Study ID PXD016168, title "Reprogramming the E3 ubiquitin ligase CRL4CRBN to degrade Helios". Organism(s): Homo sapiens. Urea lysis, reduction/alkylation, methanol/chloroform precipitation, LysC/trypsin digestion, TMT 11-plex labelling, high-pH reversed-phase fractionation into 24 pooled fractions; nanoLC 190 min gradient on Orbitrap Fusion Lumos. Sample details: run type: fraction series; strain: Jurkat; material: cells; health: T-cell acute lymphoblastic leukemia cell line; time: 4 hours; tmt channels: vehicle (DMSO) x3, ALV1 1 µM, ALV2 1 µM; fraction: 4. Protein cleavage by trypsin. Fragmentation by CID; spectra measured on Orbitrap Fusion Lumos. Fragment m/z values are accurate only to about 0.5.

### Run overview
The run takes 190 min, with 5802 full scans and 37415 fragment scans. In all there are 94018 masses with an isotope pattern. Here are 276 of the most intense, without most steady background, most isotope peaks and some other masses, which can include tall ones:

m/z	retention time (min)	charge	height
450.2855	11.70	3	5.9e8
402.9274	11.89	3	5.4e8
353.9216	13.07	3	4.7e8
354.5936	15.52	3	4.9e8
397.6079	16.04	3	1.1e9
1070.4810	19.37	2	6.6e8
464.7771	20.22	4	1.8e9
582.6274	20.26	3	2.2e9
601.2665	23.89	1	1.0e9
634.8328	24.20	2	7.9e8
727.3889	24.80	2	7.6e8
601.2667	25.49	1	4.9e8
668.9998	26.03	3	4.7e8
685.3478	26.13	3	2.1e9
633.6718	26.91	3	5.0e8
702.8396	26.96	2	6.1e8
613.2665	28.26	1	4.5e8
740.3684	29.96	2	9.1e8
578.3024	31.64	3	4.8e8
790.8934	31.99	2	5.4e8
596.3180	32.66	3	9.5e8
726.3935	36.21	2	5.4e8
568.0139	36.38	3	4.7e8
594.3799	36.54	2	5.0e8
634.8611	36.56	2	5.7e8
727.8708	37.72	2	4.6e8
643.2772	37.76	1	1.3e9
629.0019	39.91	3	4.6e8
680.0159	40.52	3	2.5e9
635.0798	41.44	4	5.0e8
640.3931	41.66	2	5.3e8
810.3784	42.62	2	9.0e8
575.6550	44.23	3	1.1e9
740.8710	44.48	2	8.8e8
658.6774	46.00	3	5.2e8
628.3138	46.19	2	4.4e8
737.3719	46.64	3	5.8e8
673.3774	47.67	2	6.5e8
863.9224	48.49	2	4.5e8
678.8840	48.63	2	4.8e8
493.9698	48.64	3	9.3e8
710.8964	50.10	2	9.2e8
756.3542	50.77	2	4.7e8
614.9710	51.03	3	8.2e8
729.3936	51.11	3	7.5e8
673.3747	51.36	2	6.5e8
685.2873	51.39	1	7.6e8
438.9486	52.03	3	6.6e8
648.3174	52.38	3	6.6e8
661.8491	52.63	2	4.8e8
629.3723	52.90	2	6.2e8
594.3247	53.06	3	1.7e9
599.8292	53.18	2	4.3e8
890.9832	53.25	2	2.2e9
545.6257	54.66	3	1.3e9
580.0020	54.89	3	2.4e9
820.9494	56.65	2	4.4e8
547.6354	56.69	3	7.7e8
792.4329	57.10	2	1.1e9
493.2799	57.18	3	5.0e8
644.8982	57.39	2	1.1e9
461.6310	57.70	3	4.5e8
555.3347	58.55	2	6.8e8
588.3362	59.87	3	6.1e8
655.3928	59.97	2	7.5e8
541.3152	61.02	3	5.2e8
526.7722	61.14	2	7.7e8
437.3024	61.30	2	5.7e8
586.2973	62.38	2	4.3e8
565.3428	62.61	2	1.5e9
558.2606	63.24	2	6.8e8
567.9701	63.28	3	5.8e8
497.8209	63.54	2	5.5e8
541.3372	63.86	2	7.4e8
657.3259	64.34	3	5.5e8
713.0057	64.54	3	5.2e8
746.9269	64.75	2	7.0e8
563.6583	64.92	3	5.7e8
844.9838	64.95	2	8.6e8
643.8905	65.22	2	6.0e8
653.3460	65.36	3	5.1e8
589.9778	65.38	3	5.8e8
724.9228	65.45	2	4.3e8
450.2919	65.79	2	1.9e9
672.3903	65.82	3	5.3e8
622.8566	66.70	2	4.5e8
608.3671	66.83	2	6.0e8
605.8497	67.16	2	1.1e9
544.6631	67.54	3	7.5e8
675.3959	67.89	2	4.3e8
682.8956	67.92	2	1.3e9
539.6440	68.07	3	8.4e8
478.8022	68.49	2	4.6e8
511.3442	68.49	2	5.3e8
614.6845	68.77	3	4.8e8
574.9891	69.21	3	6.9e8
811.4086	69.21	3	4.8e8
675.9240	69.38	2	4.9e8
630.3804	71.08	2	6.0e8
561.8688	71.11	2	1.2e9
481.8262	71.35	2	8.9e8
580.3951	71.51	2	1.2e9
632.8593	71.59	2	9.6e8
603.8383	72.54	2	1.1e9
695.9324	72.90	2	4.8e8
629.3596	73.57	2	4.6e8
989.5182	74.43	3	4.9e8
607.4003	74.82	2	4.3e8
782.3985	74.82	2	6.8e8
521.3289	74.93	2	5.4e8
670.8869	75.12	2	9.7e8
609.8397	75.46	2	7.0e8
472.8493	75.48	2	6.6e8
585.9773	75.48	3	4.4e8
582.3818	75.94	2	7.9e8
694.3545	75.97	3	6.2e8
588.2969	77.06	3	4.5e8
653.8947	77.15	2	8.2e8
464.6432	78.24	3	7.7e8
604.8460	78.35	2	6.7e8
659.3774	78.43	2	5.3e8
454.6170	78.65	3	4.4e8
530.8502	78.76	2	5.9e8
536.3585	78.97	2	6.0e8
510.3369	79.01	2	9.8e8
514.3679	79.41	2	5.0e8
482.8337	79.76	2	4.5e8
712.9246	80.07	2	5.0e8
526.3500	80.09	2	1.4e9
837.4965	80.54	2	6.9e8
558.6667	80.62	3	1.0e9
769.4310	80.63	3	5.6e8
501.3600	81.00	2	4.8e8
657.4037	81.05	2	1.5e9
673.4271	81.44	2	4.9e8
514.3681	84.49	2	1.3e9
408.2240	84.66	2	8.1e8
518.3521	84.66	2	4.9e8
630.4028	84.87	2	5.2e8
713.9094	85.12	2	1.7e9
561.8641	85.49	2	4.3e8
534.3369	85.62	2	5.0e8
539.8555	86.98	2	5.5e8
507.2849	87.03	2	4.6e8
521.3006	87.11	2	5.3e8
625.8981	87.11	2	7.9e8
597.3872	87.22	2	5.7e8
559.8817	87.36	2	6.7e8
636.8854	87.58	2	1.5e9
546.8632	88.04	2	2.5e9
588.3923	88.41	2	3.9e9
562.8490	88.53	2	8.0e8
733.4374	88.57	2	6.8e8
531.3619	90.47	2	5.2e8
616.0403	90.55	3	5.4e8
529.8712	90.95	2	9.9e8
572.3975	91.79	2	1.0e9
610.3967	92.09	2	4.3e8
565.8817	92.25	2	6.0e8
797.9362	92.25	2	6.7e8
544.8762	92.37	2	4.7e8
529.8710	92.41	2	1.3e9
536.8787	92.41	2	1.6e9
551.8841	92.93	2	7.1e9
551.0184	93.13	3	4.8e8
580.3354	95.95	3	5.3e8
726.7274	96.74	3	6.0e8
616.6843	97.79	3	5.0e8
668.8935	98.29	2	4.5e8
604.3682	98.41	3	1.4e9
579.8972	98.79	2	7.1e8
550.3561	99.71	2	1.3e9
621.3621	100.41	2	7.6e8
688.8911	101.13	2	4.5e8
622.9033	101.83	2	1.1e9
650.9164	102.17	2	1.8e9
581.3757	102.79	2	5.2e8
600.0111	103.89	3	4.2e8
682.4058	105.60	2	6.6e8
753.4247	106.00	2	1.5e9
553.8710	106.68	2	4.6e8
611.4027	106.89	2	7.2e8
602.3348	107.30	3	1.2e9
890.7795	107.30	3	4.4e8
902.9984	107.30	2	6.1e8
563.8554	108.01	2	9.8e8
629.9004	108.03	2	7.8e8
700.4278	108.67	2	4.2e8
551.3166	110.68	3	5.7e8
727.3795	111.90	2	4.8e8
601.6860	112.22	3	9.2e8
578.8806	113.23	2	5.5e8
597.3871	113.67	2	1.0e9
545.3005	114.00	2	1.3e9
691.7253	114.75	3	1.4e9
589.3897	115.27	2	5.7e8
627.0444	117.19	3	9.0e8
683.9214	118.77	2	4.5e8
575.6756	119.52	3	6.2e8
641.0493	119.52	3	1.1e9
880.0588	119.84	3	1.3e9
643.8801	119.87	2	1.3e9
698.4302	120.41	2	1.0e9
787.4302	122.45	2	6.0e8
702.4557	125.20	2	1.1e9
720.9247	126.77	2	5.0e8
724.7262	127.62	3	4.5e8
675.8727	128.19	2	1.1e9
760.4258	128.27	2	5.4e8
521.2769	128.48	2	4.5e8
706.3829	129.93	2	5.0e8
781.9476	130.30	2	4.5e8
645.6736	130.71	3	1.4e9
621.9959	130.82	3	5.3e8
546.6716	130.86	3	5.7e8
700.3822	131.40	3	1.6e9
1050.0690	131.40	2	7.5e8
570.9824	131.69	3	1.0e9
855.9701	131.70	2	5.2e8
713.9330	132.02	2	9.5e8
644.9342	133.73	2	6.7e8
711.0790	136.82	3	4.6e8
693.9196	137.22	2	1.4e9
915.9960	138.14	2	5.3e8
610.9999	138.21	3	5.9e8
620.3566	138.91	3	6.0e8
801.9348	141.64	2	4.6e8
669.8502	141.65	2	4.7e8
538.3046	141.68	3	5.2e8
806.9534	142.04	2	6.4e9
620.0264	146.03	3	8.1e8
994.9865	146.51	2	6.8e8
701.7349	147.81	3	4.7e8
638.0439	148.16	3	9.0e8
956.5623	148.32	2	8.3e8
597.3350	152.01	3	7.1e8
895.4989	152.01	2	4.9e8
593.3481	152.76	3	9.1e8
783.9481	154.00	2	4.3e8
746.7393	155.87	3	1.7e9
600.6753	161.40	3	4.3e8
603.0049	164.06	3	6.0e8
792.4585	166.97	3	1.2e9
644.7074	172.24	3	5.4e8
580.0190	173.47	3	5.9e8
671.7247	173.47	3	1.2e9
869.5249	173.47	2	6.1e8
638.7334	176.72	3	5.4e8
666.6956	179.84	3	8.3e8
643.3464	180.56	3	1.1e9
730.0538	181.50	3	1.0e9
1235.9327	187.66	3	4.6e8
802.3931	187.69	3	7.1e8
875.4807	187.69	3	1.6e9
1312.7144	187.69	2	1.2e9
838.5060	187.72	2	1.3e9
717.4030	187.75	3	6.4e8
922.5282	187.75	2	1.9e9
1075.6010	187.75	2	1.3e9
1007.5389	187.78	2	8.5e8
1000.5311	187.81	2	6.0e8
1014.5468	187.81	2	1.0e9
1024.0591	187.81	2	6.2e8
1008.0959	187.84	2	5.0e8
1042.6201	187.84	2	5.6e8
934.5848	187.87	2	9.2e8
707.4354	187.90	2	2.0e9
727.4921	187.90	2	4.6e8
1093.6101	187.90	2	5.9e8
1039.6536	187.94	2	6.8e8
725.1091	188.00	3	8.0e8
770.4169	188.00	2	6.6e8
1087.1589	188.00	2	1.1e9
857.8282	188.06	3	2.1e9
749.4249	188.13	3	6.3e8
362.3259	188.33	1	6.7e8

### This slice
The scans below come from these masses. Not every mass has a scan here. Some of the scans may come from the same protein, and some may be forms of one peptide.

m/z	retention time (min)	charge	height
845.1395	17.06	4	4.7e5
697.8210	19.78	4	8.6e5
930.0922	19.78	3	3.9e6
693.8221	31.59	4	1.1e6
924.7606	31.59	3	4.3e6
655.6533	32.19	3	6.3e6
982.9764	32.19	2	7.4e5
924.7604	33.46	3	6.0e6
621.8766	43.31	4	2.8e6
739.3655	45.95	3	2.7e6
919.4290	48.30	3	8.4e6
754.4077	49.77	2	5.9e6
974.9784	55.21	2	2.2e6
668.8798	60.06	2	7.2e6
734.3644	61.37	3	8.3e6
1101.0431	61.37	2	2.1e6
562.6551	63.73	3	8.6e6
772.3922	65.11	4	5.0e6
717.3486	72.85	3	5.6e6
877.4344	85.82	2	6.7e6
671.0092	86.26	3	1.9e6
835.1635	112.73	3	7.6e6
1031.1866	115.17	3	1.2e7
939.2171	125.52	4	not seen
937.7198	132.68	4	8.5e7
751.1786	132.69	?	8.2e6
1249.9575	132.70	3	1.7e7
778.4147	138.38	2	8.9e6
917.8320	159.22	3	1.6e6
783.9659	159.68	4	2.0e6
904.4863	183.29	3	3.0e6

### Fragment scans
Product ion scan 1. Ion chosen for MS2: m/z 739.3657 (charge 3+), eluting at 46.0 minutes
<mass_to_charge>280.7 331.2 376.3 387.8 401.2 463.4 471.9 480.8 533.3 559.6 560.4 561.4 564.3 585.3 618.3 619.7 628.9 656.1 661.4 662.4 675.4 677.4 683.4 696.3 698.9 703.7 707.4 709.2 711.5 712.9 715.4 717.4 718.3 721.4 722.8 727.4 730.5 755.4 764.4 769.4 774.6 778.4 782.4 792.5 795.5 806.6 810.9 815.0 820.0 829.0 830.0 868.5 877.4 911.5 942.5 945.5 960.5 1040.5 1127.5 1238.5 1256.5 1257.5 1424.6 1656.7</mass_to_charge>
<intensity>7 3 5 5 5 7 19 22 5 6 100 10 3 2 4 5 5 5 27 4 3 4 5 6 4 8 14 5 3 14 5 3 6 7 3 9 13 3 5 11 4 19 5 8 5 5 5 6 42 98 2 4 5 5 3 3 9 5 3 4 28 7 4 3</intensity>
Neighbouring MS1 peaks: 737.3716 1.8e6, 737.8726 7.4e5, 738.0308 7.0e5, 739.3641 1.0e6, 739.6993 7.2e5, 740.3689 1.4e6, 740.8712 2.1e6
Possible sequences:
1) TMIVHDDVESEPAMTPSK(tmt) | high
Protein: Mitogen-activated protein kinase kinase kinase kinase 4 (MAP4K4, O95819)
Peaks accounted for: 280.7 -> y3^2; 331.2 -> y4^2; 376.3 -> y1; 463.4 -> y2; 471.9 -> y7-H2O^2; 480.8 -> y7^2; 560.4 -> y3; 561.4 -> y3 M+1; 628.9 -> b11^2; 661.4 -> y4; 662.4 -> y4 M+1; 677.4 -> b12^2; 712.9 -> b13^2; 769.4 -> b14-H2O^2; 774.6 -> y5-H2O; 778.4 -> b14^2; 792.5 -> y5; 820.0 -> b15-H2O^2; 829.0 -> b15^2; 868.5 -> b16-H2O^2; 911.5 -> b8; 942.5 -> y7-H2O; 960.5 -> y7; 1040.5 -> b9; 1127.5 -> b10; 1238.5 -> b11-H2O; 1256.5 -> b11; 1257.5 -> b11 M+1; 1424.6 -> b13; 1656.7 -> b15

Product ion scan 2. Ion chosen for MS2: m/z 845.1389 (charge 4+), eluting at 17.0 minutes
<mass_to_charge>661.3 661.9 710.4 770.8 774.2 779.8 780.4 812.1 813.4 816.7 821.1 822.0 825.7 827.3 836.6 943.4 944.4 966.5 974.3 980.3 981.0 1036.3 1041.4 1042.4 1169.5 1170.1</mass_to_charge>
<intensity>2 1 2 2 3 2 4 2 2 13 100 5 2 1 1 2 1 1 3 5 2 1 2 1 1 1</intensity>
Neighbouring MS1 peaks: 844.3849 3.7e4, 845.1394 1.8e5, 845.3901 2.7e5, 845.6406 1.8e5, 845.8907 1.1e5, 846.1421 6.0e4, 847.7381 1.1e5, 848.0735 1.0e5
Possible sequences:
1) (tmt)-LVPRPGSGSSSGSSNSGSQPGSHPGSQS(ph)GSGER | very low
2) (tmt)-LVPRPGSGSSSGSSNSGSQPGSHPGSQSGS(ph)GER | very low
3) (tmt)-LVPRPGSGSSSGSSNSGSQPGSHPGS(ph)QSGSGER | very low
Too few site-determining ions to place the modification firmly.
Protein: Mitogen-activated protein kinase kinase kinase kinase 4 (MAP4K4, O95819), if the peptide is right
Peaks accounted for, assuming the first: 821.1 -> parent-H3PO4^4; 980.3 -> b19^2

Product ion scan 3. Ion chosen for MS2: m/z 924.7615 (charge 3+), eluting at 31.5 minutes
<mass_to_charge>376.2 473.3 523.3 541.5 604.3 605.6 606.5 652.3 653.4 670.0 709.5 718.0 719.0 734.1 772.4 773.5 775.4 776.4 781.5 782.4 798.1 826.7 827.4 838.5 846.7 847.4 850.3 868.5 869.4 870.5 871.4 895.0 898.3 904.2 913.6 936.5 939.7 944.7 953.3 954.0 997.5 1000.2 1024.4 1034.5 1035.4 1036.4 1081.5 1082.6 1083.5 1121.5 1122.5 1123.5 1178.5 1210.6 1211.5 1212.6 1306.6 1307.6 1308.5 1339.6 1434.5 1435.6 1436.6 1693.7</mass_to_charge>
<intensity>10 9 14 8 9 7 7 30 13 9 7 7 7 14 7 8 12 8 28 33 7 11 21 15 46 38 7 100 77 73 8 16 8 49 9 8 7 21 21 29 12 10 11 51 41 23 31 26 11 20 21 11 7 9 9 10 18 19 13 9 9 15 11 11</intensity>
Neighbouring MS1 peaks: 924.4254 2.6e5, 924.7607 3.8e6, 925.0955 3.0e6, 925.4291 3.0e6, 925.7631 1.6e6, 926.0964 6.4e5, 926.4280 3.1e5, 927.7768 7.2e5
Possible sequences:
1) (tmt)-AGDMGNC(cam)VSGQQQEGGVSEEM(ox)K(tmt) | high
Protein: Raftlin (RFTN1, Q14699)
Peaks accounted for: 376.2 -> y1; 473.3 -> b3; 523.3 -> y2; 541.5 -> y8^2; 604.3 -> b4; 652.3 -> y3; 653.4 -> y3 M+1; 670.0 -> y10^2; 718.0 -> b12^2; 734.1 -> y11^2; 775.4 -> b6; 776.4 -> b6 M+1; 781.5 -> y4; 798.1 -> y12^2; 826.7 -> y13^2; 846.7 -> b14^2; 850.3 -> y5-H2O; 868.5 -> y5; 953.3 -> b17^2; 1024.4 -> y7; 1034.5 -> b8; 1035.4 -> b8 M+1; 1081.5 -> y8; 1082.6 -> y8 M+1; 1121.5 -> b9; 1178.5 -> b10; 1210.6 -> y9; 1306.6 -> b11; 1434.5 -> b12

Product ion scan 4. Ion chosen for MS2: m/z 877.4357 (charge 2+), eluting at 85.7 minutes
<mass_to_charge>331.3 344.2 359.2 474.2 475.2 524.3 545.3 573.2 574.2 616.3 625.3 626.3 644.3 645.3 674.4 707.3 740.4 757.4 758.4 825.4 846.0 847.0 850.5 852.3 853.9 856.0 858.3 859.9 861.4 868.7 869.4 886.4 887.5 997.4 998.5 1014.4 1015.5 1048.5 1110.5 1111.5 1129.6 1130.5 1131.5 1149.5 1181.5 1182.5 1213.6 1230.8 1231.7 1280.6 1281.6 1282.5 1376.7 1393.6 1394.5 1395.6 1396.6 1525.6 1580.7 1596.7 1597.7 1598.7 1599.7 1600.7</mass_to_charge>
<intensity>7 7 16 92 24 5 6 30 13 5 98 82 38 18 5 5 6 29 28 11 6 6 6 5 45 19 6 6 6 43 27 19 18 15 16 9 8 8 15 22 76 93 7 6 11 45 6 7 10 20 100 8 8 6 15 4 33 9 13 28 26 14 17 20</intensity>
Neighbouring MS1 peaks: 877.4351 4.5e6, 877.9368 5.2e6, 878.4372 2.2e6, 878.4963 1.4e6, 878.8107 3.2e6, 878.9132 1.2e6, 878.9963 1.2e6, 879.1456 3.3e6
Possible sequences:
1) (tmt)-EDVALEQDTYWR | high
Protein: Microtubule-associated protein 1A (MAP1A, P78559)
Peaks accounted for: 331.3 -> a1; 344.2 -> y2-NH3; 359.2 -> b1; 474.2 -> b2; 475.2 -> b2 M+1; 524.3 -> y3; 545.3 -> a3; 573.2 -> b3; 574.2 -> b3 M+1; 616.3 -> a4; 625.3 -> y4; 644.3 -> b4; 645.3 -> b4 M+1; 740.4 -> y5; 757.4 -> b5; 850.5 -> y6-H2O; 868.7 -> parent-H2O^2; 886.4 -> b6; 997.4 -> y7; 1014.4 -> b7; 1110.5 -> y8; 1111.5 -> b8-H2O; 1129.6 -> b8; 1181.5 -> y9; 1213.6 -> b9-NH3; 1280.6 -> y10; 1376.7 -> b10-NH3; 1393.6 -> b10

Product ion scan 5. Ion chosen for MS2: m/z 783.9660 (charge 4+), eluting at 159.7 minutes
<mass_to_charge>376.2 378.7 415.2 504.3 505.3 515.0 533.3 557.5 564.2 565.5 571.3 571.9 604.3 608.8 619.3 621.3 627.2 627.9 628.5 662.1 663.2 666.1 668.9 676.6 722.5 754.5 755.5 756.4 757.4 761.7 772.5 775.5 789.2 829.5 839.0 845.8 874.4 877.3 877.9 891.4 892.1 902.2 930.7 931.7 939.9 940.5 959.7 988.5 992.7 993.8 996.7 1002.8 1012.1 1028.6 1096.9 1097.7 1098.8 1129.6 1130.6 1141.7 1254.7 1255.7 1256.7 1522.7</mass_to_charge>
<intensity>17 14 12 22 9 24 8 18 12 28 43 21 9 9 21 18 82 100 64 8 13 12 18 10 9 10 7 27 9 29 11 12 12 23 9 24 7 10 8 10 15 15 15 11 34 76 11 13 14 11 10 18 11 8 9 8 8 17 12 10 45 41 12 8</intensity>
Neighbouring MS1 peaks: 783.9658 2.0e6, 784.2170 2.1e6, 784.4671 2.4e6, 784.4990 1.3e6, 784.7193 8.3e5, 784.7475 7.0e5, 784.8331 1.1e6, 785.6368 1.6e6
Possible sequences:
1) (tmt)-VK(tmt)PTGSILPPQLLNSPYLHDQK(tmt) | high
Protein: Probable ATP-dependent RNA helicase DDX59 (DDX59, Q5T1V6)
Peaks accounted for: 376.2 -> y1; 378.7 -> y4^2; 504.3 -> y2; 505.3 -> y2 M+1; 515.0 -> b6^2; 565.5 -> y7^2; 571.3 -> b7^2; 608.8 -> y8^2; 619.3 -> y3; 627.2 -> y14^3; 627.9 -> b8^2; 676.6 -> b9^2; 722.5 -> y10^2; 756.4 -> y4; 757.4 -> y4 M+1; 789.2 -> b11^2; 839.0 -> b19^3; 845.8 -> b12^2; 877.3 -> b20^3; 891.4 -> y13^2; 902.2 -> b13^2; 939.9 -> y14^2; 996.7 -> y15^2; 1002.8 -> b15^2; 1028.6 -> b6; 1096.9 -> y17^2; 1129.6 -> y7; 1130.6 -> y7 M+1; 1141.7 -> b7; 1254.7 -> b8; 1255.7 -> b8 M+1

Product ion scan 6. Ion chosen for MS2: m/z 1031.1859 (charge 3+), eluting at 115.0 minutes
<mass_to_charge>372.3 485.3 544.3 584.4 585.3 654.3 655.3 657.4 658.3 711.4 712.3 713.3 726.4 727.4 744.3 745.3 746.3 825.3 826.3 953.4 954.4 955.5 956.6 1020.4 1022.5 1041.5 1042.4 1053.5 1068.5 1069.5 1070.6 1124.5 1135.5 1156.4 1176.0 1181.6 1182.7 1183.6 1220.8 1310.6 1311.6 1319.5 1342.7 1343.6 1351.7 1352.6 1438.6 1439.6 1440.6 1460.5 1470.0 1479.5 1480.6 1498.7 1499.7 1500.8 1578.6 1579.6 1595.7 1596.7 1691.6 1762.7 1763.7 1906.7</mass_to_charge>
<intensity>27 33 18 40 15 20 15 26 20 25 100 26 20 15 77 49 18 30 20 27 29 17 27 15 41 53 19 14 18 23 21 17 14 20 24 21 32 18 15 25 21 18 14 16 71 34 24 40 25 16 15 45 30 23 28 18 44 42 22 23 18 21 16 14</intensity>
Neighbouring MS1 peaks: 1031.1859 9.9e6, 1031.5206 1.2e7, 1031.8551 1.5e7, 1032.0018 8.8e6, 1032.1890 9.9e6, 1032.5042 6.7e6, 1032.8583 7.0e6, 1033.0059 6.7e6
Possible sequences:
1) (tmt)-GEQLSPGGLLC(cam)GVGVEGEAVQNGPASHSR | fairly high
Protein: Raftlin (RFTN1, Q14699)
Peaks accounted for: 544.3 -> b3; 584.4 -> y18^3; 654.3 -> y6; 657.4 -> b4; 711.4 -> y7; 726.4 -> b5-H2O; 744.3 -> b5; 825.3 -> y8; 826.3 -> y8 M+1; 953.4 -> y9; 1020.4 -> b19^2; 1068.5 -> b9; 1181.6 -> b10; 1438.6 -> y14

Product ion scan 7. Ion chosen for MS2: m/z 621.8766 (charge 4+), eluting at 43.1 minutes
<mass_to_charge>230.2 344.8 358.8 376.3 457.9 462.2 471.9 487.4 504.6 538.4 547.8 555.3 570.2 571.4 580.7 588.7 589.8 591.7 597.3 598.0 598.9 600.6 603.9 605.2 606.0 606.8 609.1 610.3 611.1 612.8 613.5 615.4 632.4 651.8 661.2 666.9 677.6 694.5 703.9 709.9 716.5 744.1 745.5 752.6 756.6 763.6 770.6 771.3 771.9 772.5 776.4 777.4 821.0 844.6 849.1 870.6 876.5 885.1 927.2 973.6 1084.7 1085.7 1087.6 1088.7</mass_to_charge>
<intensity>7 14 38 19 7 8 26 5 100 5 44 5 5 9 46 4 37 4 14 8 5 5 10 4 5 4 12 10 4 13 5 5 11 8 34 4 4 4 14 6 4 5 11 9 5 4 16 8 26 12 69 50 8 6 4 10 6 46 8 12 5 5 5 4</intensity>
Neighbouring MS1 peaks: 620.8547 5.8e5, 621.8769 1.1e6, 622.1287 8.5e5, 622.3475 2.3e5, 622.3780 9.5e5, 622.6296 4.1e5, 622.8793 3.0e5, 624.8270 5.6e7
Possible sequences:
1) (tmt)-K(tmt)EPEPK(tmt)DEVLQQK(tmt) | high
Protein: Microtubule-associated protein 1A (MAP1A, P78559)
Peaks accounted for: 358.8 -> b2^2; 376.3 -> y1; 471.9 -> b4^2; 504.6 -> b7^3; 547.8 -> b8^3; 580.7 -> b9^3; 615.4 -> y3-NH3; 632.4 -> y3; 661.2 -> b11^3; 703.9 -> b12^3; 716.5 -> b2; 745.5 -> y4; 756.6 -> b7^2; 771.9 -> y9^2; 821.0 -> b8^2; 844.6 -> y5; 870.6 -> b9^2; 885.1 -> y11^2; 927.2 -> b10^2; 973.6 -> y6

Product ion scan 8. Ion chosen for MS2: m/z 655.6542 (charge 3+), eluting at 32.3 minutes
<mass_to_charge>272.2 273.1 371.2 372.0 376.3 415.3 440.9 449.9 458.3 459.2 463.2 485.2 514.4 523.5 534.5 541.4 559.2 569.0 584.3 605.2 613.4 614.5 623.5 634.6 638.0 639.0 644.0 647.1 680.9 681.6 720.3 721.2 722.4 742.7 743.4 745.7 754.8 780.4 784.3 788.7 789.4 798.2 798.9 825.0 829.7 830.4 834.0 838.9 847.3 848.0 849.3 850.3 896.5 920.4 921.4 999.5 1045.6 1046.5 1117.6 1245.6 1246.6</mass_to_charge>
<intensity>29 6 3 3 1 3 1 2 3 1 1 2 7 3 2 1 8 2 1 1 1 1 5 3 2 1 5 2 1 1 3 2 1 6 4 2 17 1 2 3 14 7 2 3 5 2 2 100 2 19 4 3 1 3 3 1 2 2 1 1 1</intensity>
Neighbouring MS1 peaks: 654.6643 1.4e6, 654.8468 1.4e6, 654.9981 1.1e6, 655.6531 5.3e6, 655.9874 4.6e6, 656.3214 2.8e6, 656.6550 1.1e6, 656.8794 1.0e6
Possible sequences:
1) (tmt)-LAAQESSEAEDM(ox)SVPR | high
Protein: WASH complex subunit 2C (WASHC2C, Q9Y4E1)
Peaks accounted for: 272.2 -> y2; 371.2 -> y3; 458.3 -> y4; 514.4 -> b8-H2O^2; 523.5 -> b8^2; 569.0 -> y10^2; 623.5 -> b10^2; 720.3 -> y6; 754.8 -> b12^2; 838.9 -> b14-H2O^2; 847.3 -> b14^2; 849.3 -> y7; 920.4 -> y8; 1045.6 -> b8; 1245.6 -> b10

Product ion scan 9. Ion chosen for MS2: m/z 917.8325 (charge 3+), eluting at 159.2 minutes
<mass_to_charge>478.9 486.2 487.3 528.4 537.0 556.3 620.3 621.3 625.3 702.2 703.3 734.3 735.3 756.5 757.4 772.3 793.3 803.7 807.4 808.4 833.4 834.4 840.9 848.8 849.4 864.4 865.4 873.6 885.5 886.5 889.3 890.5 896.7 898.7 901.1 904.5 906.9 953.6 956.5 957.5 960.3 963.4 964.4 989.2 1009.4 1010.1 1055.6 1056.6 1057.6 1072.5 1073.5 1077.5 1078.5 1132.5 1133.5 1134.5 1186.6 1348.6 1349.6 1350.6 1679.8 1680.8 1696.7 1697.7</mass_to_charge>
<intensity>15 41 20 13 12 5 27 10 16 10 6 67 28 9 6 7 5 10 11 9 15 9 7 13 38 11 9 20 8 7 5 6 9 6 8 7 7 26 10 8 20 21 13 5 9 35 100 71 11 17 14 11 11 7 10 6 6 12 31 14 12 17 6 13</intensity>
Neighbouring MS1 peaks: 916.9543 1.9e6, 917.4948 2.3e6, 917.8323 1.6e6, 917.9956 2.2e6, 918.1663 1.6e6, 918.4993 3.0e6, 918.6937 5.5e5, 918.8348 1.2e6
Possible sequences:
1) (tmt)-ALAETGIAVPSYYNPAAVNPM(ox)K(tmt) | high
Protein: Arginine/serine-rich coiled-coil protein 2 (RSRC2, Q7L4I2)
Peaks accounted for: 478.9 -> b8^2; 537.0 -> y8^2; 620.3 -> y3; 621.3 -> y3 M+1; 702.2 -> b12^2; 734.3 -> y4; 735.3 -> y4 M+1; 772.3 -> b6; 833.4 -> y5; 834.4 -> y5 M+1; 849.4 -> y13^2; 885.5 -> b7; 898.7 -> y14^2; 904.5 -> y6; 956.5 -> b8; 960.3 -> b17^2; 1009.4 -> b18^2; 1055.6 -> b9; 1056.6 -> b9 M+1; 1072.5 -> y8; 1073.5 -> y8 M+1; 1186.6 -> y9; 1349.6 -> y10; 1350.6 -> y10 M+1; 1679.8 -> b14; 1696.7 -> y13

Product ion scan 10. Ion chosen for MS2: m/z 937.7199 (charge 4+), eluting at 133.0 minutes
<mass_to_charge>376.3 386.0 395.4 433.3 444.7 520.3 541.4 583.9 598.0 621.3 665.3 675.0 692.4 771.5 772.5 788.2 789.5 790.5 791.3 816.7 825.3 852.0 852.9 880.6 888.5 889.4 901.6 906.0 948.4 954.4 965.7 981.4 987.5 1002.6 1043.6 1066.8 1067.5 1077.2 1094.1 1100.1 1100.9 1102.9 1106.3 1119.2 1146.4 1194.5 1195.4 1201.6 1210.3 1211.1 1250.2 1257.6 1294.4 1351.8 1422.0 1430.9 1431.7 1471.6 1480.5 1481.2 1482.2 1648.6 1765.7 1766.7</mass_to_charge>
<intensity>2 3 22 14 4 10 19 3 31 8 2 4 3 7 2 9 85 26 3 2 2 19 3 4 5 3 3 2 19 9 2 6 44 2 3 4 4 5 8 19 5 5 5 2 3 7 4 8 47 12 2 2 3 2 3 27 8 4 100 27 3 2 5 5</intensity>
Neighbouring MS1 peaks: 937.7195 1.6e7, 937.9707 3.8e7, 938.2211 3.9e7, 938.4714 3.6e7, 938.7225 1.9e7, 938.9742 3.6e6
Possible sequences:
1) (tmt)-FHTSTYDLPGPEGAGPFEASQPADSAVPATSGK(tmt) | high
Protein: Microtubule-associated protein 1A (MAP1A, P78559)
Peaks accounted for: 376.3 -> y1; 395.4 -> y6^2; 433.3 -> y2; 444.7 -> y7^2; 520.3 -> y3; 541.4 -> b7^2; 598.0 -> b8^2; 621.3 -> y4; 675.0 -> b10^2; 692.4 -> y5; 771.5 -> y6-H2O; 788.2 -> b12^2; 789.5 -> y6; 790.5 -> y6 M+1; 852.0 -> b14^2; 880.6 -> b15^2; 888.5 -> y7; 889.4 -> y7 M+1; 948.4 -> b6-H2O; 1002.6 -> b17^2; 1194.5 -> b8; 1195.4 -> b8 M+1; 1210.3 -> b21^2; 1294.4 -> b23^2; 1351.8 -> b24^2; 1430.9 -> b26^2; 1480.5 -> b27^2

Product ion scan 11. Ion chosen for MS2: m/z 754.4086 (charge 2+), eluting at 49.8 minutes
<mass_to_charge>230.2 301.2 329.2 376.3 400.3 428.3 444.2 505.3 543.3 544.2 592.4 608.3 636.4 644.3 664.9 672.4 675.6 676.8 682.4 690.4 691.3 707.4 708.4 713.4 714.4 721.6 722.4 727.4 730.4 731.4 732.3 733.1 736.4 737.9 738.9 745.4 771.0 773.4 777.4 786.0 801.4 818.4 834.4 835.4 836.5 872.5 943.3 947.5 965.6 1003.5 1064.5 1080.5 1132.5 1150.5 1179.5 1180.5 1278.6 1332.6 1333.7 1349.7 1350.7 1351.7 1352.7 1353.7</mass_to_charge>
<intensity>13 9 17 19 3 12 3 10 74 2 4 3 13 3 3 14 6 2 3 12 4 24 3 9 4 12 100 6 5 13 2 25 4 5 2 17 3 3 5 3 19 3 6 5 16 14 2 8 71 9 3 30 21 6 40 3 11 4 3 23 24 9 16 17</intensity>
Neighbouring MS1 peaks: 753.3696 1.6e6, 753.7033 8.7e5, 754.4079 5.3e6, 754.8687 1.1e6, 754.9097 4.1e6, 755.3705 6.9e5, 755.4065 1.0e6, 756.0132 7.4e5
Possible sequences:
1) (tmt)-VVDEEAMEK(tmt) | high
Protein: Bifunctional peptidase and (3S)-lysyl hydroxylase JMJD7 (JMJD7, P0C870) (or a close relative)
Peaks accounted for: 301.2 -> a1; 329.2 -> b1; 376.3 -> y1; 400.3 -> a2; 428.3 -> b2; 505.3 -> y2; 543.3 -> b3; 544.2 -> b3 M+1; 636.4 -> y3; 644.3 -> a4; 672.4 -> b4; 690.4 -> y4-NH3; 691.3 -> y4-NH3 M+1; 707.4 -> y4; 708.4 -> y4 M+1; 745.4 -> parent-H2O^2; 773.4 -> a5; 801.4 -> b5; 818.4 -> y5-H2O; 836.5 -> y5; 872.5 -> b6; 947.5 -> y6-H2O; 965.6 -> y6; 1003.5 -> b7; 1080.5 -> y7; 1132.5 -> b8; 1179.5 -> y8; 1180.5 -> y8 M+1

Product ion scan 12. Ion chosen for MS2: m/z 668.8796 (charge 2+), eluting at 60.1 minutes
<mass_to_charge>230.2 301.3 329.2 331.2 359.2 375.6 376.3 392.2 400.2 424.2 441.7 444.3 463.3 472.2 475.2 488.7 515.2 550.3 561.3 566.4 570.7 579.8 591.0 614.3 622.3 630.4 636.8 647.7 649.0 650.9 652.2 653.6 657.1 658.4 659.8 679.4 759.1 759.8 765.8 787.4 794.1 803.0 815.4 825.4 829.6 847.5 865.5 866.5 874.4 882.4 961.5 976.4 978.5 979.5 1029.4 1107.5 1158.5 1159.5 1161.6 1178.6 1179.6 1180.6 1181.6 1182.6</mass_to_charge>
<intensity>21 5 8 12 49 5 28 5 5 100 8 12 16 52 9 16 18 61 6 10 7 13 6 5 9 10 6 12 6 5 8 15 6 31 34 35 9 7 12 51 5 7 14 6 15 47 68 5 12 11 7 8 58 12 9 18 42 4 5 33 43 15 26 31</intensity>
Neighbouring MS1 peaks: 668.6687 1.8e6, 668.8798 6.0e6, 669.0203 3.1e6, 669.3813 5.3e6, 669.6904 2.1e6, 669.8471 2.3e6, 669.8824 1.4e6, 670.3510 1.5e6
Possible sequences:
1) (tmt)-ELWESSK(tmt) | high
Protein: Mitochondrial translation release factor in rescue (MTRFR, Q9H3J6)
Peaks accounted for: 331.2 -> a1; 359.2 -> b1; 376.3 -> y1; 444.3 -> a2; 463.3 -> y2; 472.2 -> b2; 550.3 -> y3; 630.4 -> a3; 658.4 -> b3; 659.8 -> parent-H2O^2; 679.4 -> y4; 787.4 -> b4; 865.5 -> y5; 866.5 -> y5 M+1; 874.4 -> b5; 978.5 -> y6; 979.5 -> y6 M+1

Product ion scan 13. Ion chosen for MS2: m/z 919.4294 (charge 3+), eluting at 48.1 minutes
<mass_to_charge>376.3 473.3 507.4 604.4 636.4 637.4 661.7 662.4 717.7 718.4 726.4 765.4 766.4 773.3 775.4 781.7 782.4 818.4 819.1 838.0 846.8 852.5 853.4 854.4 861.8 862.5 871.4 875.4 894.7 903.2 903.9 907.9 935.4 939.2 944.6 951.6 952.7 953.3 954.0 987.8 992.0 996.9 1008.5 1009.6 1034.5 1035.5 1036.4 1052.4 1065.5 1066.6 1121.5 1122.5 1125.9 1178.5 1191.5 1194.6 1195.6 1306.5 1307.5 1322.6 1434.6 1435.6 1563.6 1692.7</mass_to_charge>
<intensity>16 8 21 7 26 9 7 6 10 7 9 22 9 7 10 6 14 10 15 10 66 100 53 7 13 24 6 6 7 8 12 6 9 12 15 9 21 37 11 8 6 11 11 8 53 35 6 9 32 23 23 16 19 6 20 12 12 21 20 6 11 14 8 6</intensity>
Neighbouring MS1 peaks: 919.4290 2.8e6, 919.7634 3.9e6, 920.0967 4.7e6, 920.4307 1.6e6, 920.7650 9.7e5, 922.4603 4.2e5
Relative to scan 3, the neutral mass is about 16.00 Da lighter. Shared peaks include scan 3's b8, b9, b10, b11, b12, b14^2, b17^2 and y1. Moved by the same mass: that scan's y2 to 507.4, y3 to 636.4, y4 to 765.4, y5 to 852.5, y7 to 1008.5.
Possible sequences:
1) (tmt)-AGDMGNC(cam)VSGQQQEGGVSEEMK(tmt) | high
Protein: Raftlin (RFTN1, Q14699)
Peaks accounted for: 376.3 -> y1; 473.3 -> b3; 507.4 -> y2; 604.4 -> b4; 636.4 -> y3; 637.4 -> y3 M+1; 765.4 -> y4; 766.4 -> y4 M+1; 775.4 -> b6; 818.4 -> y13^2; 846.8 -> b14^2; 852.5 -> y5; 853.4 -> y5 M+1; 861.8 -> y14^2; 935.4 -> b7; 951.6 -> y6; 953.3 -> b17^2; 1008.5 -> y7; 1009.6 -> y7 M+1; 1034.5 -> b8; 1035.5 -> b8 M+1; 1065.5 -> y8; 1066.6 -> y8 M+1; 1121.5 -> b9; 1122.5 -> b9 M+1; 1125.9 -> b20^2; 1178.5 -> b10; 1194.6 -> y9; 1195.6 -> y9 M+1; 1306.5 -> b11; 1307.5 -> b11 M+1; 1322.6 -> y10; 1434.6 -> b12

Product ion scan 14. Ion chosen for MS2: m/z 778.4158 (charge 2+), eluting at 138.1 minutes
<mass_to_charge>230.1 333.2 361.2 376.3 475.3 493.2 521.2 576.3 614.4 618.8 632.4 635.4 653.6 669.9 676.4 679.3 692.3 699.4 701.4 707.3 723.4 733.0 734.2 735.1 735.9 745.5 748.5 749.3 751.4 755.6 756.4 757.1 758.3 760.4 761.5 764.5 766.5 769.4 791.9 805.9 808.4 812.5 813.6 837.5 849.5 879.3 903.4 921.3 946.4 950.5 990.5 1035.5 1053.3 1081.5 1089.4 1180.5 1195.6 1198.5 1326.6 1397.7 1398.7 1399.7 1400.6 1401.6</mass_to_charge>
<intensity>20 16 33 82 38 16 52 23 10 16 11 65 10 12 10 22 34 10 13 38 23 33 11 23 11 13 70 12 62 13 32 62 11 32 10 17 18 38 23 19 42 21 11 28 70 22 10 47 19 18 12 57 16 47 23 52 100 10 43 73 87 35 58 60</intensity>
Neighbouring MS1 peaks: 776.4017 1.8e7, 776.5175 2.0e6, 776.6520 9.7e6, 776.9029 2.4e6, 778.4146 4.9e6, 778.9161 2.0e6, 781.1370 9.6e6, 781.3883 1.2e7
Possible sequences:
1) (tmt)-MC(cam)WTLC(cam)VK(tmt) | high
Protein: Switch-associated protein 70 (SWAP70, Q9UH65)
Peaks accounted for: 333.2 -> a1; 361.2 -> b1; 376.3 -> y1; 475.3 -> y2; 493.2 -> a2; 521.2 -> b2; 635.4 -> y3; 679.3 -> a3; 707.3 -> b3; 748.5 -> y4; 749.3 -> y4 M+1; 769.4 -> parent-H2O^2; 808.4 -> b4; 849.5 -> y5; 903.4 -> b5-H2O; 921.3 -> b5; 1035.5 -> y6; 1081.5 -> b6; 1180.5 -> b7; 1195.6 -> y7

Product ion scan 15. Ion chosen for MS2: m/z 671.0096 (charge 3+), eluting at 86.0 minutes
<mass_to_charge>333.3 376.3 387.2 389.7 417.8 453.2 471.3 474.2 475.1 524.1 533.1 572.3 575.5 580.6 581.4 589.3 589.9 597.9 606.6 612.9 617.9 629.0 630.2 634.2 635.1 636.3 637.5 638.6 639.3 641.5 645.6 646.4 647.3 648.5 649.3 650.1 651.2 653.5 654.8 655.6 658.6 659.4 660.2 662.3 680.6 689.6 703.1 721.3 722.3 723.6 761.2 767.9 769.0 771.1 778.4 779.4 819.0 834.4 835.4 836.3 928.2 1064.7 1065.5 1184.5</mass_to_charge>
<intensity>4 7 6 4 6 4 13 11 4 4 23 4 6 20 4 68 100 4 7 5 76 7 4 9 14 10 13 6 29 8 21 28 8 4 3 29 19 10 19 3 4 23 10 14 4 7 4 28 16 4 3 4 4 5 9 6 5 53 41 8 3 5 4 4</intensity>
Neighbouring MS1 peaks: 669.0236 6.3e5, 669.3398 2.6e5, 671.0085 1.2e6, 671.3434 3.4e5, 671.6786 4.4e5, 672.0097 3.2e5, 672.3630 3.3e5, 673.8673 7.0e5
Possible sequences:
1) (tmt)-GPSPPLN(deam)GNILSC(cam)SPDR | low
2) (tmt)-GPSPPLNGN(deam)ILSC(cam)SPDR | very low
Too few site-determining ions to place the modification firmly.
Protein: Microtubule-associated protein 1A (MAP1A, P78559)
Peaks accounted for, assuming the first: 387.2 -> y3; 417.8 -> y7^2; 453.2 -> b3-H2O; 471.3 -> b3; 474.2 -> y4; 475.1 -> y4 M+1; 533.1 -> b9^2; 589.3 -> b10^2; 634.2 -> y5; 721.3 -> y6; 778.4 -> b6; 834.4 -> y7; 1064.7 -> b9

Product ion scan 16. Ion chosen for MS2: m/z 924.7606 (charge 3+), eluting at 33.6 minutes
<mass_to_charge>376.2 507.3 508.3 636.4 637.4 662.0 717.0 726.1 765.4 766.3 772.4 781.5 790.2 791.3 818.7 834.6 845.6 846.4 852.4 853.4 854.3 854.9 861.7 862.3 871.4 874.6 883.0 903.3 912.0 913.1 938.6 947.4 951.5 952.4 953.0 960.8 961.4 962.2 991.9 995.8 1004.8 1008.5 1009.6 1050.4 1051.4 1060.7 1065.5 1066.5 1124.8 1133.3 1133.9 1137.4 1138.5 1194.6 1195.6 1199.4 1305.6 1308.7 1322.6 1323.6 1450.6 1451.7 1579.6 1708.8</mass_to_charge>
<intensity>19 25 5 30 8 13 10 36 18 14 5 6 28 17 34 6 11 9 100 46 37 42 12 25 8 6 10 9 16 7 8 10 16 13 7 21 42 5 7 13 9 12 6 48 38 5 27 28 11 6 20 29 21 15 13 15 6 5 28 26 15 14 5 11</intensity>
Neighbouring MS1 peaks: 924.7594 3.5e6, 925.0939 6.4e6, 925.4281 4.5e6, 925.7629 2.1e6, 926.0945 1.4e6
Compared with scan 13, this peptide measures about 15.99 Da heavier. Recurring here: that scan's y4, y5, y6, y7, y8, y9, y13^2 and y14^2. Moved by the same mass, divided by the ion's charge: scan 13's b8 to 1050.4, b9 to 1137.4, b20^2 to 1133.9.
Possible sequences:
1) (tmt)-AGDM(ox)GNC(cam)VSGQQQEGGVSEEMK(tmt) | high
Protein: Raftlin (RFTN1, Q14699)
Peaks accounted for: 376.2 -> y1; 507.3 -> y2; 508.3 -> y2 M+1; 636.4 -> y3; 637.4 -> y3 M+1; 662.0 -> b11^2 or y10^2; 717.0 -> b12-H2O^2 or y11-H2O^2; 726.1 -> y11^2 or b12^2; 765.4 -> y4; 790.2 -> y12^2 or b13^2; 818.7 -> y13^2; 845.6 -> b14-H2O^2; 852.4 -> y5; 853.4 -> y5 M+1; 862.3 -> y14^2; 883.0 -> b15^2; 951.5 -> y6; 960.8 -> b17^2; 991.9 -> y16^2; 1004.8 -> b18^2; 1008.5 -> y7; 1009.6 -> y7 M+1; 1050.4 -> b8; 1051.4 -> b8 M+1; 1065.5 -> y8; 1133.9 -> b20^2; 1137.4 -> b9; 1138.5 -> b9 M+1; 1194.6 -> y9; 1195.6 -> y9 M+1; 1322.6 -> y10 or b11; 1450.6 -> b12 or y11

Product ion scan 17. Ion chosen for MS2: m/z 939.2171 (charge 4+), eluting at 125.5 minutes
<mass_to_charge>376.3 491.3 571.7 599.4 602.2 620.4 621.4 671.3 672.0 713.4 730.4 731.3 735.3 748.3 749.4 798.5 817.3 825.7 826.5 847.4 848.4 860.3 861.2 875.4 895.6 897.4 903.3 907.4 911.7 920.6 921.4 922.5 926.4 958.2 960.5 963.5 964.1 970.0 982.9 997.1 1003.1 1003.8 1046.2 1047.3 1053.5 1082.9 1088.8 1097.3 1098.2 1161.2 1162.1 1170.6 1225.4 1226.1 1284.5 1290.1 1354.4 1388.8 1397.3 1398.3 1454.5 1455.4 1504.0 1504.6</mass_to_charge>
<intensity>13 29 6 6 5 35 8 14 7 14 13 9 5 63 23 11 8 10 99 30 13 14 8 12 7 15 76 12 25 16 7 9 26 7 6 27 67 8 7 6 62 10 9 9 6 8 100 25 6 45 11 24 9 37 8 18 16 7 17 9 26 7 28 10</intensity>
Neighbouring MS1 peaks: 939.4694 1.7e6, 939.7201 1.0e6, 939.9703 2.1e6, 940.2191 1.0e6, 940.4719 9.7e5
Possible sequences:
1) (tmt)-DEALEQNIQALEENHQTQEQESLVQEDK(tmt) | high
Protein: Microtubule-associated protein 1A (MAP1A, P78559)
Peaks accounted for: 376.3 -> y1; 491.3 -> y2; 602.2 -> y3-H2O; 620.4 -> y3; 621.4 -> y3 M+1; 671.3 -> b10^2; 730.4 -> y4-H2O; 748.3 -> y4; 749.4 -> y4 M+1; 847.4 -> y5; 848.4 -> y5 M+1; 897.4 -> b6-H2O; 960.5 -> y6; 964.1 -> y14^2; 982.9 -> b15^2; 1097.3 -> b17^2; 1161.2 -> b18^2; 1290.1 -> b20^2; 1354.4 -> b21^2 or y21-H2O^2; 1388.8 -> b22-H2O^2; 1454.5 -> b23^2; 1504.0 -> b24^2

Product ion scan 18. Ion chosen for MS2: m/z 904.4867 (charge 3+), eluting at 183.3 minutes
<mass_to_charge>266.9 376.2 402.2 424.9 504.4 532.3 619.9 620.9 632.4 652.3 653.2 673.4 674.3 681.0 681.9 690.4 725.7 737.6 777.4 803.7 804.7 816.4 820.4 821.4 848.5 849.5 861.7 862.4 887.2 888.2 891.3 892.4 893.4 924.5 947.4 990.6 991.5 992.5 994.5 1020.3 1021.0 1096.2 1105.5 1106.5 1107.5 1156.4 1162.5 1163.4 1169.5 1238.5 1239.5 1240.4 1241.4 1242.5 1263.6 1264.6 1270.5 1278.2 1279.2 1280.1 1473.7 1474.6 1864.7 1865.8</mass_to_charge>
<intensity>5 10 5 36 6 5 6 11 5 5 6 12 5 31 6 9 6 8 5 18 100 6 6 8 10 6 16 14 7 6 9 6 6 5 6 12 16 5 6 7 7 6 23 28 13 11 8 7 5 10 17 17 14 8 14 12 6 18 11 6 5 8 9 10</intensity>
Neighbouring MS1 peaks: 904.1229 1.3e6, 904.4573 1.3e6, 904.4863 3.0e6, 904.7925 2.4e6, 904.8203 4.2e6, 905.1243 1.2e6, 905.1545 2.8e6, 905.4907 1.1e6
Possible sequences:
1) (tmt)-GDSALFAVN(deam)GFNILVDGGSDRK(tmt) | fairly high
Protein: Microtubule-associated protein 1A (MAP1A, P78559)
Peaks accounted for: 266.9 -> y2^2; 376.2 -> y1; 402.2 -> b2; 424.9 -> y6^2; 532.3 -> y2; 673.4 -> b5; 674.3 -> b5 M+1; 816.4 -> b14-H2O^2; 820.4 -> b6; 848.5 -> y6; 849.5 -> y6 M+1; 861.7 -> y14^2; 891.3 -> b7; 892.4 -> b7 M+1; 990.6 -> b8; 1020.3 -> y17^2; 1105.5 -> b9; 1162.5 -> b10; 1163.4 -> b10 M+1

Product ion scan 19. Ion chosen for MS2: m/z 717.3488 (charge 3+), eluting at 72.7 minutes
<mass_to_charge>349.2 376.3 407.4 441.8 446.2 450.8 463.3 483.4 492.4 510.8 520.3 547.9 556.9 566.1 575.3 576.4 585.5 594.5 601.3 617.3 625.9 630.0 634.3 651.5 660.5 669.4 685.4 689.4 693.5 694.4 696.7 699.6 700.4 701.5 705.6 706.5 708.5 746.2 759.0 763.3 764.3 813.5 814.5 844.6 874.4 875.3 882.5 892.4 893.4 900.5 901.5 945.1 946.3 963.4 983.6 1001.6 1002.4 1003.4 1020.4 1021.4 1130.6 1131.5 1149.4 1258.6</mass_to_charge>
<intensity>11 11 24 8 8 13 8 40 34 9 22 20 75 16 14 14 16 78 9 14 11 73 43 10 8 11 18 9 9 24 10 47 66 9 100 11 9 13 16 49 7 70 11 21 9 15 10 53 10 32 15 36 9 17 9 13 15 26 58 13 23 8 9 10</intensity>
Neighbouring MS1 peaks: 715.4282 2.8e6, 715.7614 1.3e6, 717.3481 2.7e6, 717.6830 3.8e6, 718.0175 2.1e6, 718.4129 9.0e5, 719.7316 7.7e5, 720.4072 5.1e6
Possible sequences: no peptide assigned

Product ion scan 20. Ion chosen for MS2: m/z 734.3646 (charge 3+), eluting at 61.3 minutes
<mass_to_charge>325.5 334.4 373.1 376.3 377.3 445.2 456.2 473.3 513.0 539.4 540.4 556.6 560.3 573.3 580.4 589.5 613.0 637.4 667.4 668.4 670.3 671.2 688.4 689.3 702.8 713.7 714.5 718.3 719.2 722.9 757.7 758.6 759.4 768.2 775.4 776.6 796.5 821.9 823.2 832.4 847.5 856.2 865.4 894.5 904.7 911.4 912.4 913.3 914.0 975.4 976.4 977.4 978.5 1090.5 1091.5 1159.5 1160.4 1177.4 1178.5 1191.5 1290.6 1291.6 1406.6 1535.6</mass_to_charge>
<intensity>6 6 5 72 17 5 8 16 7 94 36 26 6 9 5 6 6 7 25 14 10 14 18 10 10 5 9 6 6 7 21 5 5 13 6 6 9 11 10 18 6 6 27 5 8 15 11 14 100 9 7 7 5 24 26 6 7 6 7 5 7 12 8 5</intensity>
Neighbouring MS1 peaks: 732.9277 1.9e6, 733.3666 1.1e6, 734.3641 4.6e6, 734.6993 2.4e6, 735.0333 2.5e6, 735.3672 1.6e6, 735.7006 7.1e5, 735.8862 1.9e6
Possible sequences:
1) TGSNISGASSDISLDEQYK(tmt) | high
Protein: Oxysterol-binding protein 1 (OSBP, P22059)
Peaks accounted for: 334.4 -> y3^2; 376.3 -> y1; 377.3 -> y1 M+1; 445.2 -> a5; 456.2 -> b5-NH3 or y5^2; 473.3 -> b5; 513.0 -> y6^2; 539.4 -> y2; 540.4 -> y2 M+1; 556.6 -> y7^2; 560.3 -> b6; 580.4 -> b13-H2O^2; 589.5 -> b13^2; 613.0 -> y8^2; 667.4 -> y3; 668.4 -> y3 M+1; 670.3 -> y9^2 or b8-H2O; 688.4 -> b8; 689.3 -> b8 M+1; 757.7 -> y11^2; 768.2 -> b16^2; 775.4 -> b9; 796.5 -> y4; 821.9 -> y13^2; 865.4 -> y14^2; 894.5 -> y5-NH3; 911.4 -> y5; 913.3 -> b18^2 or y15-NH3^2; 1090.5 -> b12; 1159.5 -> b13-H2O; 1177.4 -> b13; 1290.6 -> b14

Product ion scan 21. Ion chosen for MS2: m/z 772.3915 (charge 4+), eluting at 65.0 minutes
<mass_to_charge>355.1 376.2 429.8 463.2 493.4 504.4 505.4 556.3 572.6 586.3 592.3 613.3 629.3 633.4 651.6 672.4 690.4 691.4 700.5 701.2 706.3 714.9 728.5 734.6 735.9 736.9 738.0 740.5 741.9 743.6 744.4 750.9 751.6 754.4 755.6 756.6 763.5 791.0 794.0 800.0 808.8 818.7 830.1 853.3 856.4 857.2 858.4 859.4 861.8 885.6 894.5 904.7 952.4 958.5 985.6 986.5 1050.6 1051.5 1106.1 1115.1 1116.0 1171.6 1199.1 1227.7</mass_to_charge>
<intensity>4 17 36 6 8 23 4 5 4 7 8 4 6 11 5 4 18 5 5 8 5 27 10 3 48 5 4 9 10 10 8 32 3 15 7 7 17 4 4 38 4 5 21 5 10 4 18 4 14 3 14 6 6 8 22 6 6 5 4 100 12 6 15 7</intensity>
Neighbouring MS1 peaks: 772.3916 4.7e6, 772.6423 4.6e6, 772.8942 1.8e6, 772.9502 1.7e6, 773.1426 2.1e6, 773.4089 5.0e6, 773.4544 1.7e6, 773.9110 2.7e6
Possible sequences:
1) (tmt)-GQDVVQEWQETSPTREEPAGEQK(tmt) | high
Protein: Microtubule-associated protein 1A (MAP1A, P78559)
Peaks accounted for: 376.2 -> y1; 429.8 -> y6^2; 504.4 -> y2; 505.4 -> y2 M+1; 629.3 -> b4; 633.4 -> y3; 672.4 -> y4-H2O; 690.4 -> y4; 691.4 -> y4 M+1; 714.9 -> b10^2; 728.5 -> b5; 735.9 -> y11^2; 743.6 -> y5-H2O; 800.0 -> b12-H2O^2; 830.1 -> y13^2; 856.4 -> b6; 858.4 -> y6; 859.4 -> y6 M+1; 894.5 -> y14^2; 958.5 -> y15^2; 985.6 -> b7; 986.5 -> b7 M+1; 1050.6 -> b16^2; 1115.1 -> b17^2; 1171.6 -> b8; 1199.1 -> b19^2; 1227.7 -> b20^2

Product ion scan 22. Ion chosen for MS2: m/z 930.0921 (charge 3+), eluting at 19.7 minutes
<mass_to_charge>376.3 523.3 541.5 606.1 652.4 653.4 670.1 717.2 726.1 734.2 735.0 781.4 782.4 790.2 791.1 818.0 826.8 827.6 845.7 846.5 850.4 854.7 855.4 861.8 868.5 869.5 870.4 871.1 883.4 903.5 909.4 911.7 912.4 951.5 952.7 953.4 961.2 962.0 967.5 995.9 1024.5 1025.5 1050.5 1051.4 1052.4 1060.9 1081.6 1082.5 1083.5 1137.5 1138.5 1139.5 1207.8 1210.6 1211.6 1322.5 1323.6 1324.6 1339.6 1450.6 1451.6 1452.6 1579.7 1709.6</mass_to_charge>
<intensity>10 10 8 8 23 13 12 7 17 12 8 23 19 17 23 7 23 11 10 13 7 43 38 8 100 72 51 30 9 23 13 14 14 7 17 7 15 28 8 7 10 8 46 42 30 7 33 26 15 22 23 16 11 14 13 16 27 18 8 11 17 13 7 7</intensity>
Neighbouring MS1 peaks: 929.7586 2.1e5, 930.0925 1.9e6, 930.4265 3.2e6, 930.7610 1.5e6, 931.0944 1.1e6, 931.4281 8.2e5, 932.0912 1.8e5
Against scan 3, the neutral mass is about 15.99 Da heavier. Shared peaks include that scan's y5, y7, y8, y8^2, y9, y10^2, y11^2 and y13^2. Moved by the same mass, divided by the ion's charge: that scan's b8 to 1050.5, b9 to 1137.5, b11 to 1322.5, b12 to 1450.6, b12^2 to 726.1.
Possible sequences:
1) (tmt)-AGDM(ox)GNC(cam)VSGQQQEGGVSEEM(ox)K(tmt) | high
Protein: Raftlin (RFTN1, Q14699)
Peaks accounted for: 376.3 -> y1; 523.3 -> y2; 541.5 -> y8^2; 606.1 -> y9^2; 652.4 -> y3; 670.1 -> y10^2; 726.1 -> b12^2; 734.2 -> y11^2; 781.4 -> y4; 790.2 -> b13^2; 826.8 -> y13^2; 845.7 -> b14-H2O^2; 850.4 -> y5-H2O; 854.7 -> b14^2; 868.5 -> y5; 869.5 -> y5 M+1; 911.7 -> b16^2; 951.5 -> b7; 961.2 -> b17^2; 967.5 -> y6; 1024.5 -> y7; 1025.5 -> y7 M+1; 1050.5 -> b8; 1081.6 -> y8; 1082.5 -> y8 M+1; 1137.5 -> b9; 1210.6 -> y9; 1211.6 -> y9 M+1; 1322.5 -> b11; 1450.6 -> b12

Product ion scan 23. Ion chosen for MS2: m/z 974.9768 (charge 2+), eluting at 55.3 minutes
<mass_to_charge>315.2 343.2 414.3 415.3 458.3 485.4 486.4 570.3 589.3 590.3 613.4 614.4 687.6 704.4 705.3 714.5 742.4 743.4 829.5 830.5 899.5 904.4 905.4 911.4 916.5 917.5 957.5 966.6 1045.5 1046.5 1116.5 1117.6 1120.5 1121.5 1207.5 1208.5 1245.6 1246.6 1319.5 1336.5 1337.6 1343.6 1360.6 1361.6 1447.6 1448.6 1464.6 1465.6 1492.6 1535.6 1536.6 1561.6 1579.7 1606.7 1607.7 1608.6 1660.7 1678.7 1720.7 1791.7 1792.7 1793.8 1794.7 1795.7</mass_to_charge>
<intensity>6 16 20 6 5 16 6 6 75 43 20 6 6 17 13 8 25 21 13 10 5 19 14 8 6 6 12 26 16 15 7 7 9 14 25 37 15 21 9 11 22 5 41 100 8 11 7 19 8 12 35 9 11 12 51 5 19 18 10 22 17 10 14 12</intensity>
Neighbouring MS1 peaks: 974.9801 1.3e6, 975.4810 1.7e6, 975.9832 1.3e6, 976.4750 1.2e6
Against scan 8, the neutral mass is about 16.00 Da lighter. Recurring here: scan 8's b8, b10 and y4. Moved by the same mass: that scan's y6 to 704.4, y8 to 904.4.
Possible sequences:
1) (tmt)-LAAQESSEAEDMSVPR | high
Protein: WASH complex subunit 2C (WASHC2C, Q9Y4E1)
Peaks accounted for: 315.2 -> a1; 343.2 -> b1; 414.3 -> b2; 415.3 -> b2 M+1; 458.3 -> y4; 485.4 -> b3; 486.4 -> b3 M+1; 589.3 -> y5; 613.4 -> b4; 614.4 -> b4 M+1; 704.4 -> y6; 714.5 -> a5; 742.4 -> b5; 829.5 -> b6; 899.5 -> b7-NH3; 904.4 -> y8; 905.4 -> y8 M+1; 916.5 -> b7; 1045.5 -> b8; 1116.5 -> b9; 1120.5 -> y10; 1207.5 -> y11; 1245.6 -> b10; 1319.5 -> y12-NH3; 1336.5 -> y12; 1343.6 -> b11-NH3; 1360.6 -> b11; 1447.6 -> y13-NH3; 1464.6 -> y13; 1535.6 -> y14; 1561.6 -> b13-NH3; 1606.7 -> y15; 1660.7 -> b14-NH3

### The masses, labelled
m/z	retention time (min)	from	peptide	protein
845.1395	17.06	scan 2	(tmt)-LVPRPGSGSSSGSSNSGSQPGSHPGSQS(ph)GSGER (only a guess)	MAP4K4, if the peptide is right
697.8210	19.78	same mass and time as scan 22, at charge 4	(tmt)-AGDM(ox)GNC(cam)VSGQQQEGGVSEEM(ox)K(tmt)	RFTN1
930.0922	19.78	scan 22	(tmt)-AGDM(ox)GNC(cam)VSGQQQEGGVSEEM(ox)K(tmt)	RFTN1
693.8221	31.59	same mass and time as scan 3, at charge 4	(tmt)-AGDMGNC(cam)VSGQQQEGGVSEEM(ox)K(tmt)	RFTN1
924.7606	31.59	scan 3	(tmt)-AGDMGNC(cam)VSGQQQEGGVSEEM(ox)K(tmt)	RFTN1
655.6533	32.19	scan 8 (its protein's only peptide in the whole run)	(tmt)-LAAQESSEAEDM(ox)SVPR	WASHC2C (rests on one peptide)
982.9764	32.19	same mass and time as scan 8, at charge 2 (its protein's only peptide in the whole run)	(tmt)-LAAQESSEAEDM(ox)SVPR	WASHC2C (rests on one peptide)
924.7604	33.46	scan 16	(tmt)-AGDM(ox)GNC(cam)VSGQQQEGGVSEEMK(tmt)	RFTN1
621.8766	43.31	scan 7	(tmt)-K(tmt)EPEPK(tmt)DEVLQQK(tmt)	MAP1A
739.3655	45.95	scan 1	TMIVHDDVESEPAMTPSK(tmt)	MAP4K4
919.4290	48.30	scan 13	(tmt)-AGDMGNC(cam)VSGQQQEGGVSEEMK(tmt)	RFTN1
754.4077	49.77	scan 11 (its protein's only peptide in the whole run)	(tmt)-VVDEEAMEK(tmt)	JMJD7 (or a close relative) (rests on one peptide)
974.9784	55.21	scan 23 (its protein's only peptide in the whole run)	(tmt)-LAAQESSEAEDMSVPR	WASHC2C (rests on one peptide)
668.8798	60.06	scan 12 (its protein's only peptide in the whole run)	(tmt)-ELWESSK(tmt)	MTRFR (rests on one peptide)
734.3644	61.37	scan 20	TGSNISGASSDISLDEQYK(tmt)	OSBP
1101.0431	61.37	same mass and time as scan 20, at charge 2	TGSNISGASSDISLDEQYK(tmt)	OSBP
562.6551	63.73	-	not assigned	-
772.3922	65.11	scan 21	(tmt)-GQDVVQEWQETSPTREEPAGEQK(tmt)	MAP1A
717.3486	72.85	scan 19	not assigned	-
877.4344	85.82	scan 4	(tmt)-EDVALEQDTYWR	MAP1A
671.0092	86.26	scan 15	(tmt)-GPSPPLN(deam)GNILSC(cam)SPDR (site uncertain)	MAP1A
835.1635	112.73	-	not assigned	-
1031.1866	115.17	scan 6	(tmt)-GEQLSPGGLLC(cam)GVGVEGEAVQNGPASHSR	RFTN1
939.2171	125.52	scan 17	(tmt)-DEALEQNIQALEENHQTQEQESLVQEDK(tmt)	MAP1A
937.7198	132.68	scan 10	(tmt)-FHTSTYDLPGPEGAGPFEASQPADSAVPATSGK(tmt)	MAP1A
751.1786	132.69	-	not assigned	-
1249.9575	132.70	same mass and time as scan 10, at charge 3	(tmt)-FHTSTYDLPGPEGAGPFEASQPADSAVPATSGK(tmt)	MAP1A
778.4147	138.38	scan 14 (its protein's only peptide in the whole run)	(tmt)-MC(cam)WTLC(cam)VK(tmt)	SWAP70 (rests on one peptide)
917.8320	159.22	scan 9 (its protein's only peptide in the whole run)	(tmt)-ALAETGIAVPSYYNPAAVNPM(ox)K(tmt)	RSRC2 (rests on one peptide)
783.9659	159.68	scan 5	(tmt)-VK(tmt)PTGSILPPQLLNSPYLHDQK(tmt)	DDX59
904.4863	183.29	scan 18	(tmt)-GDSALFAVN(deam)GFNILVDGGSDRK(tmt)	MAP1A

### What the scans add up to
- Scans 3, 6, 13, 16 and 22: 2 peptides of Raftlin (RFTN1, Q14699). These scans cover residues 488-509 and 517-545 of its 578 residues.
- Scans 4, 7, 10, 15, 17, 18 and 21: 7 peptides of Microtubule-associated protein 1A (MAP1A, P78559). These scans cover residues 48-69, 768-800, 1358-1370, 1562-1589, 1643-1665, 1687-1698 and 2072-2088 of its 2803 residues.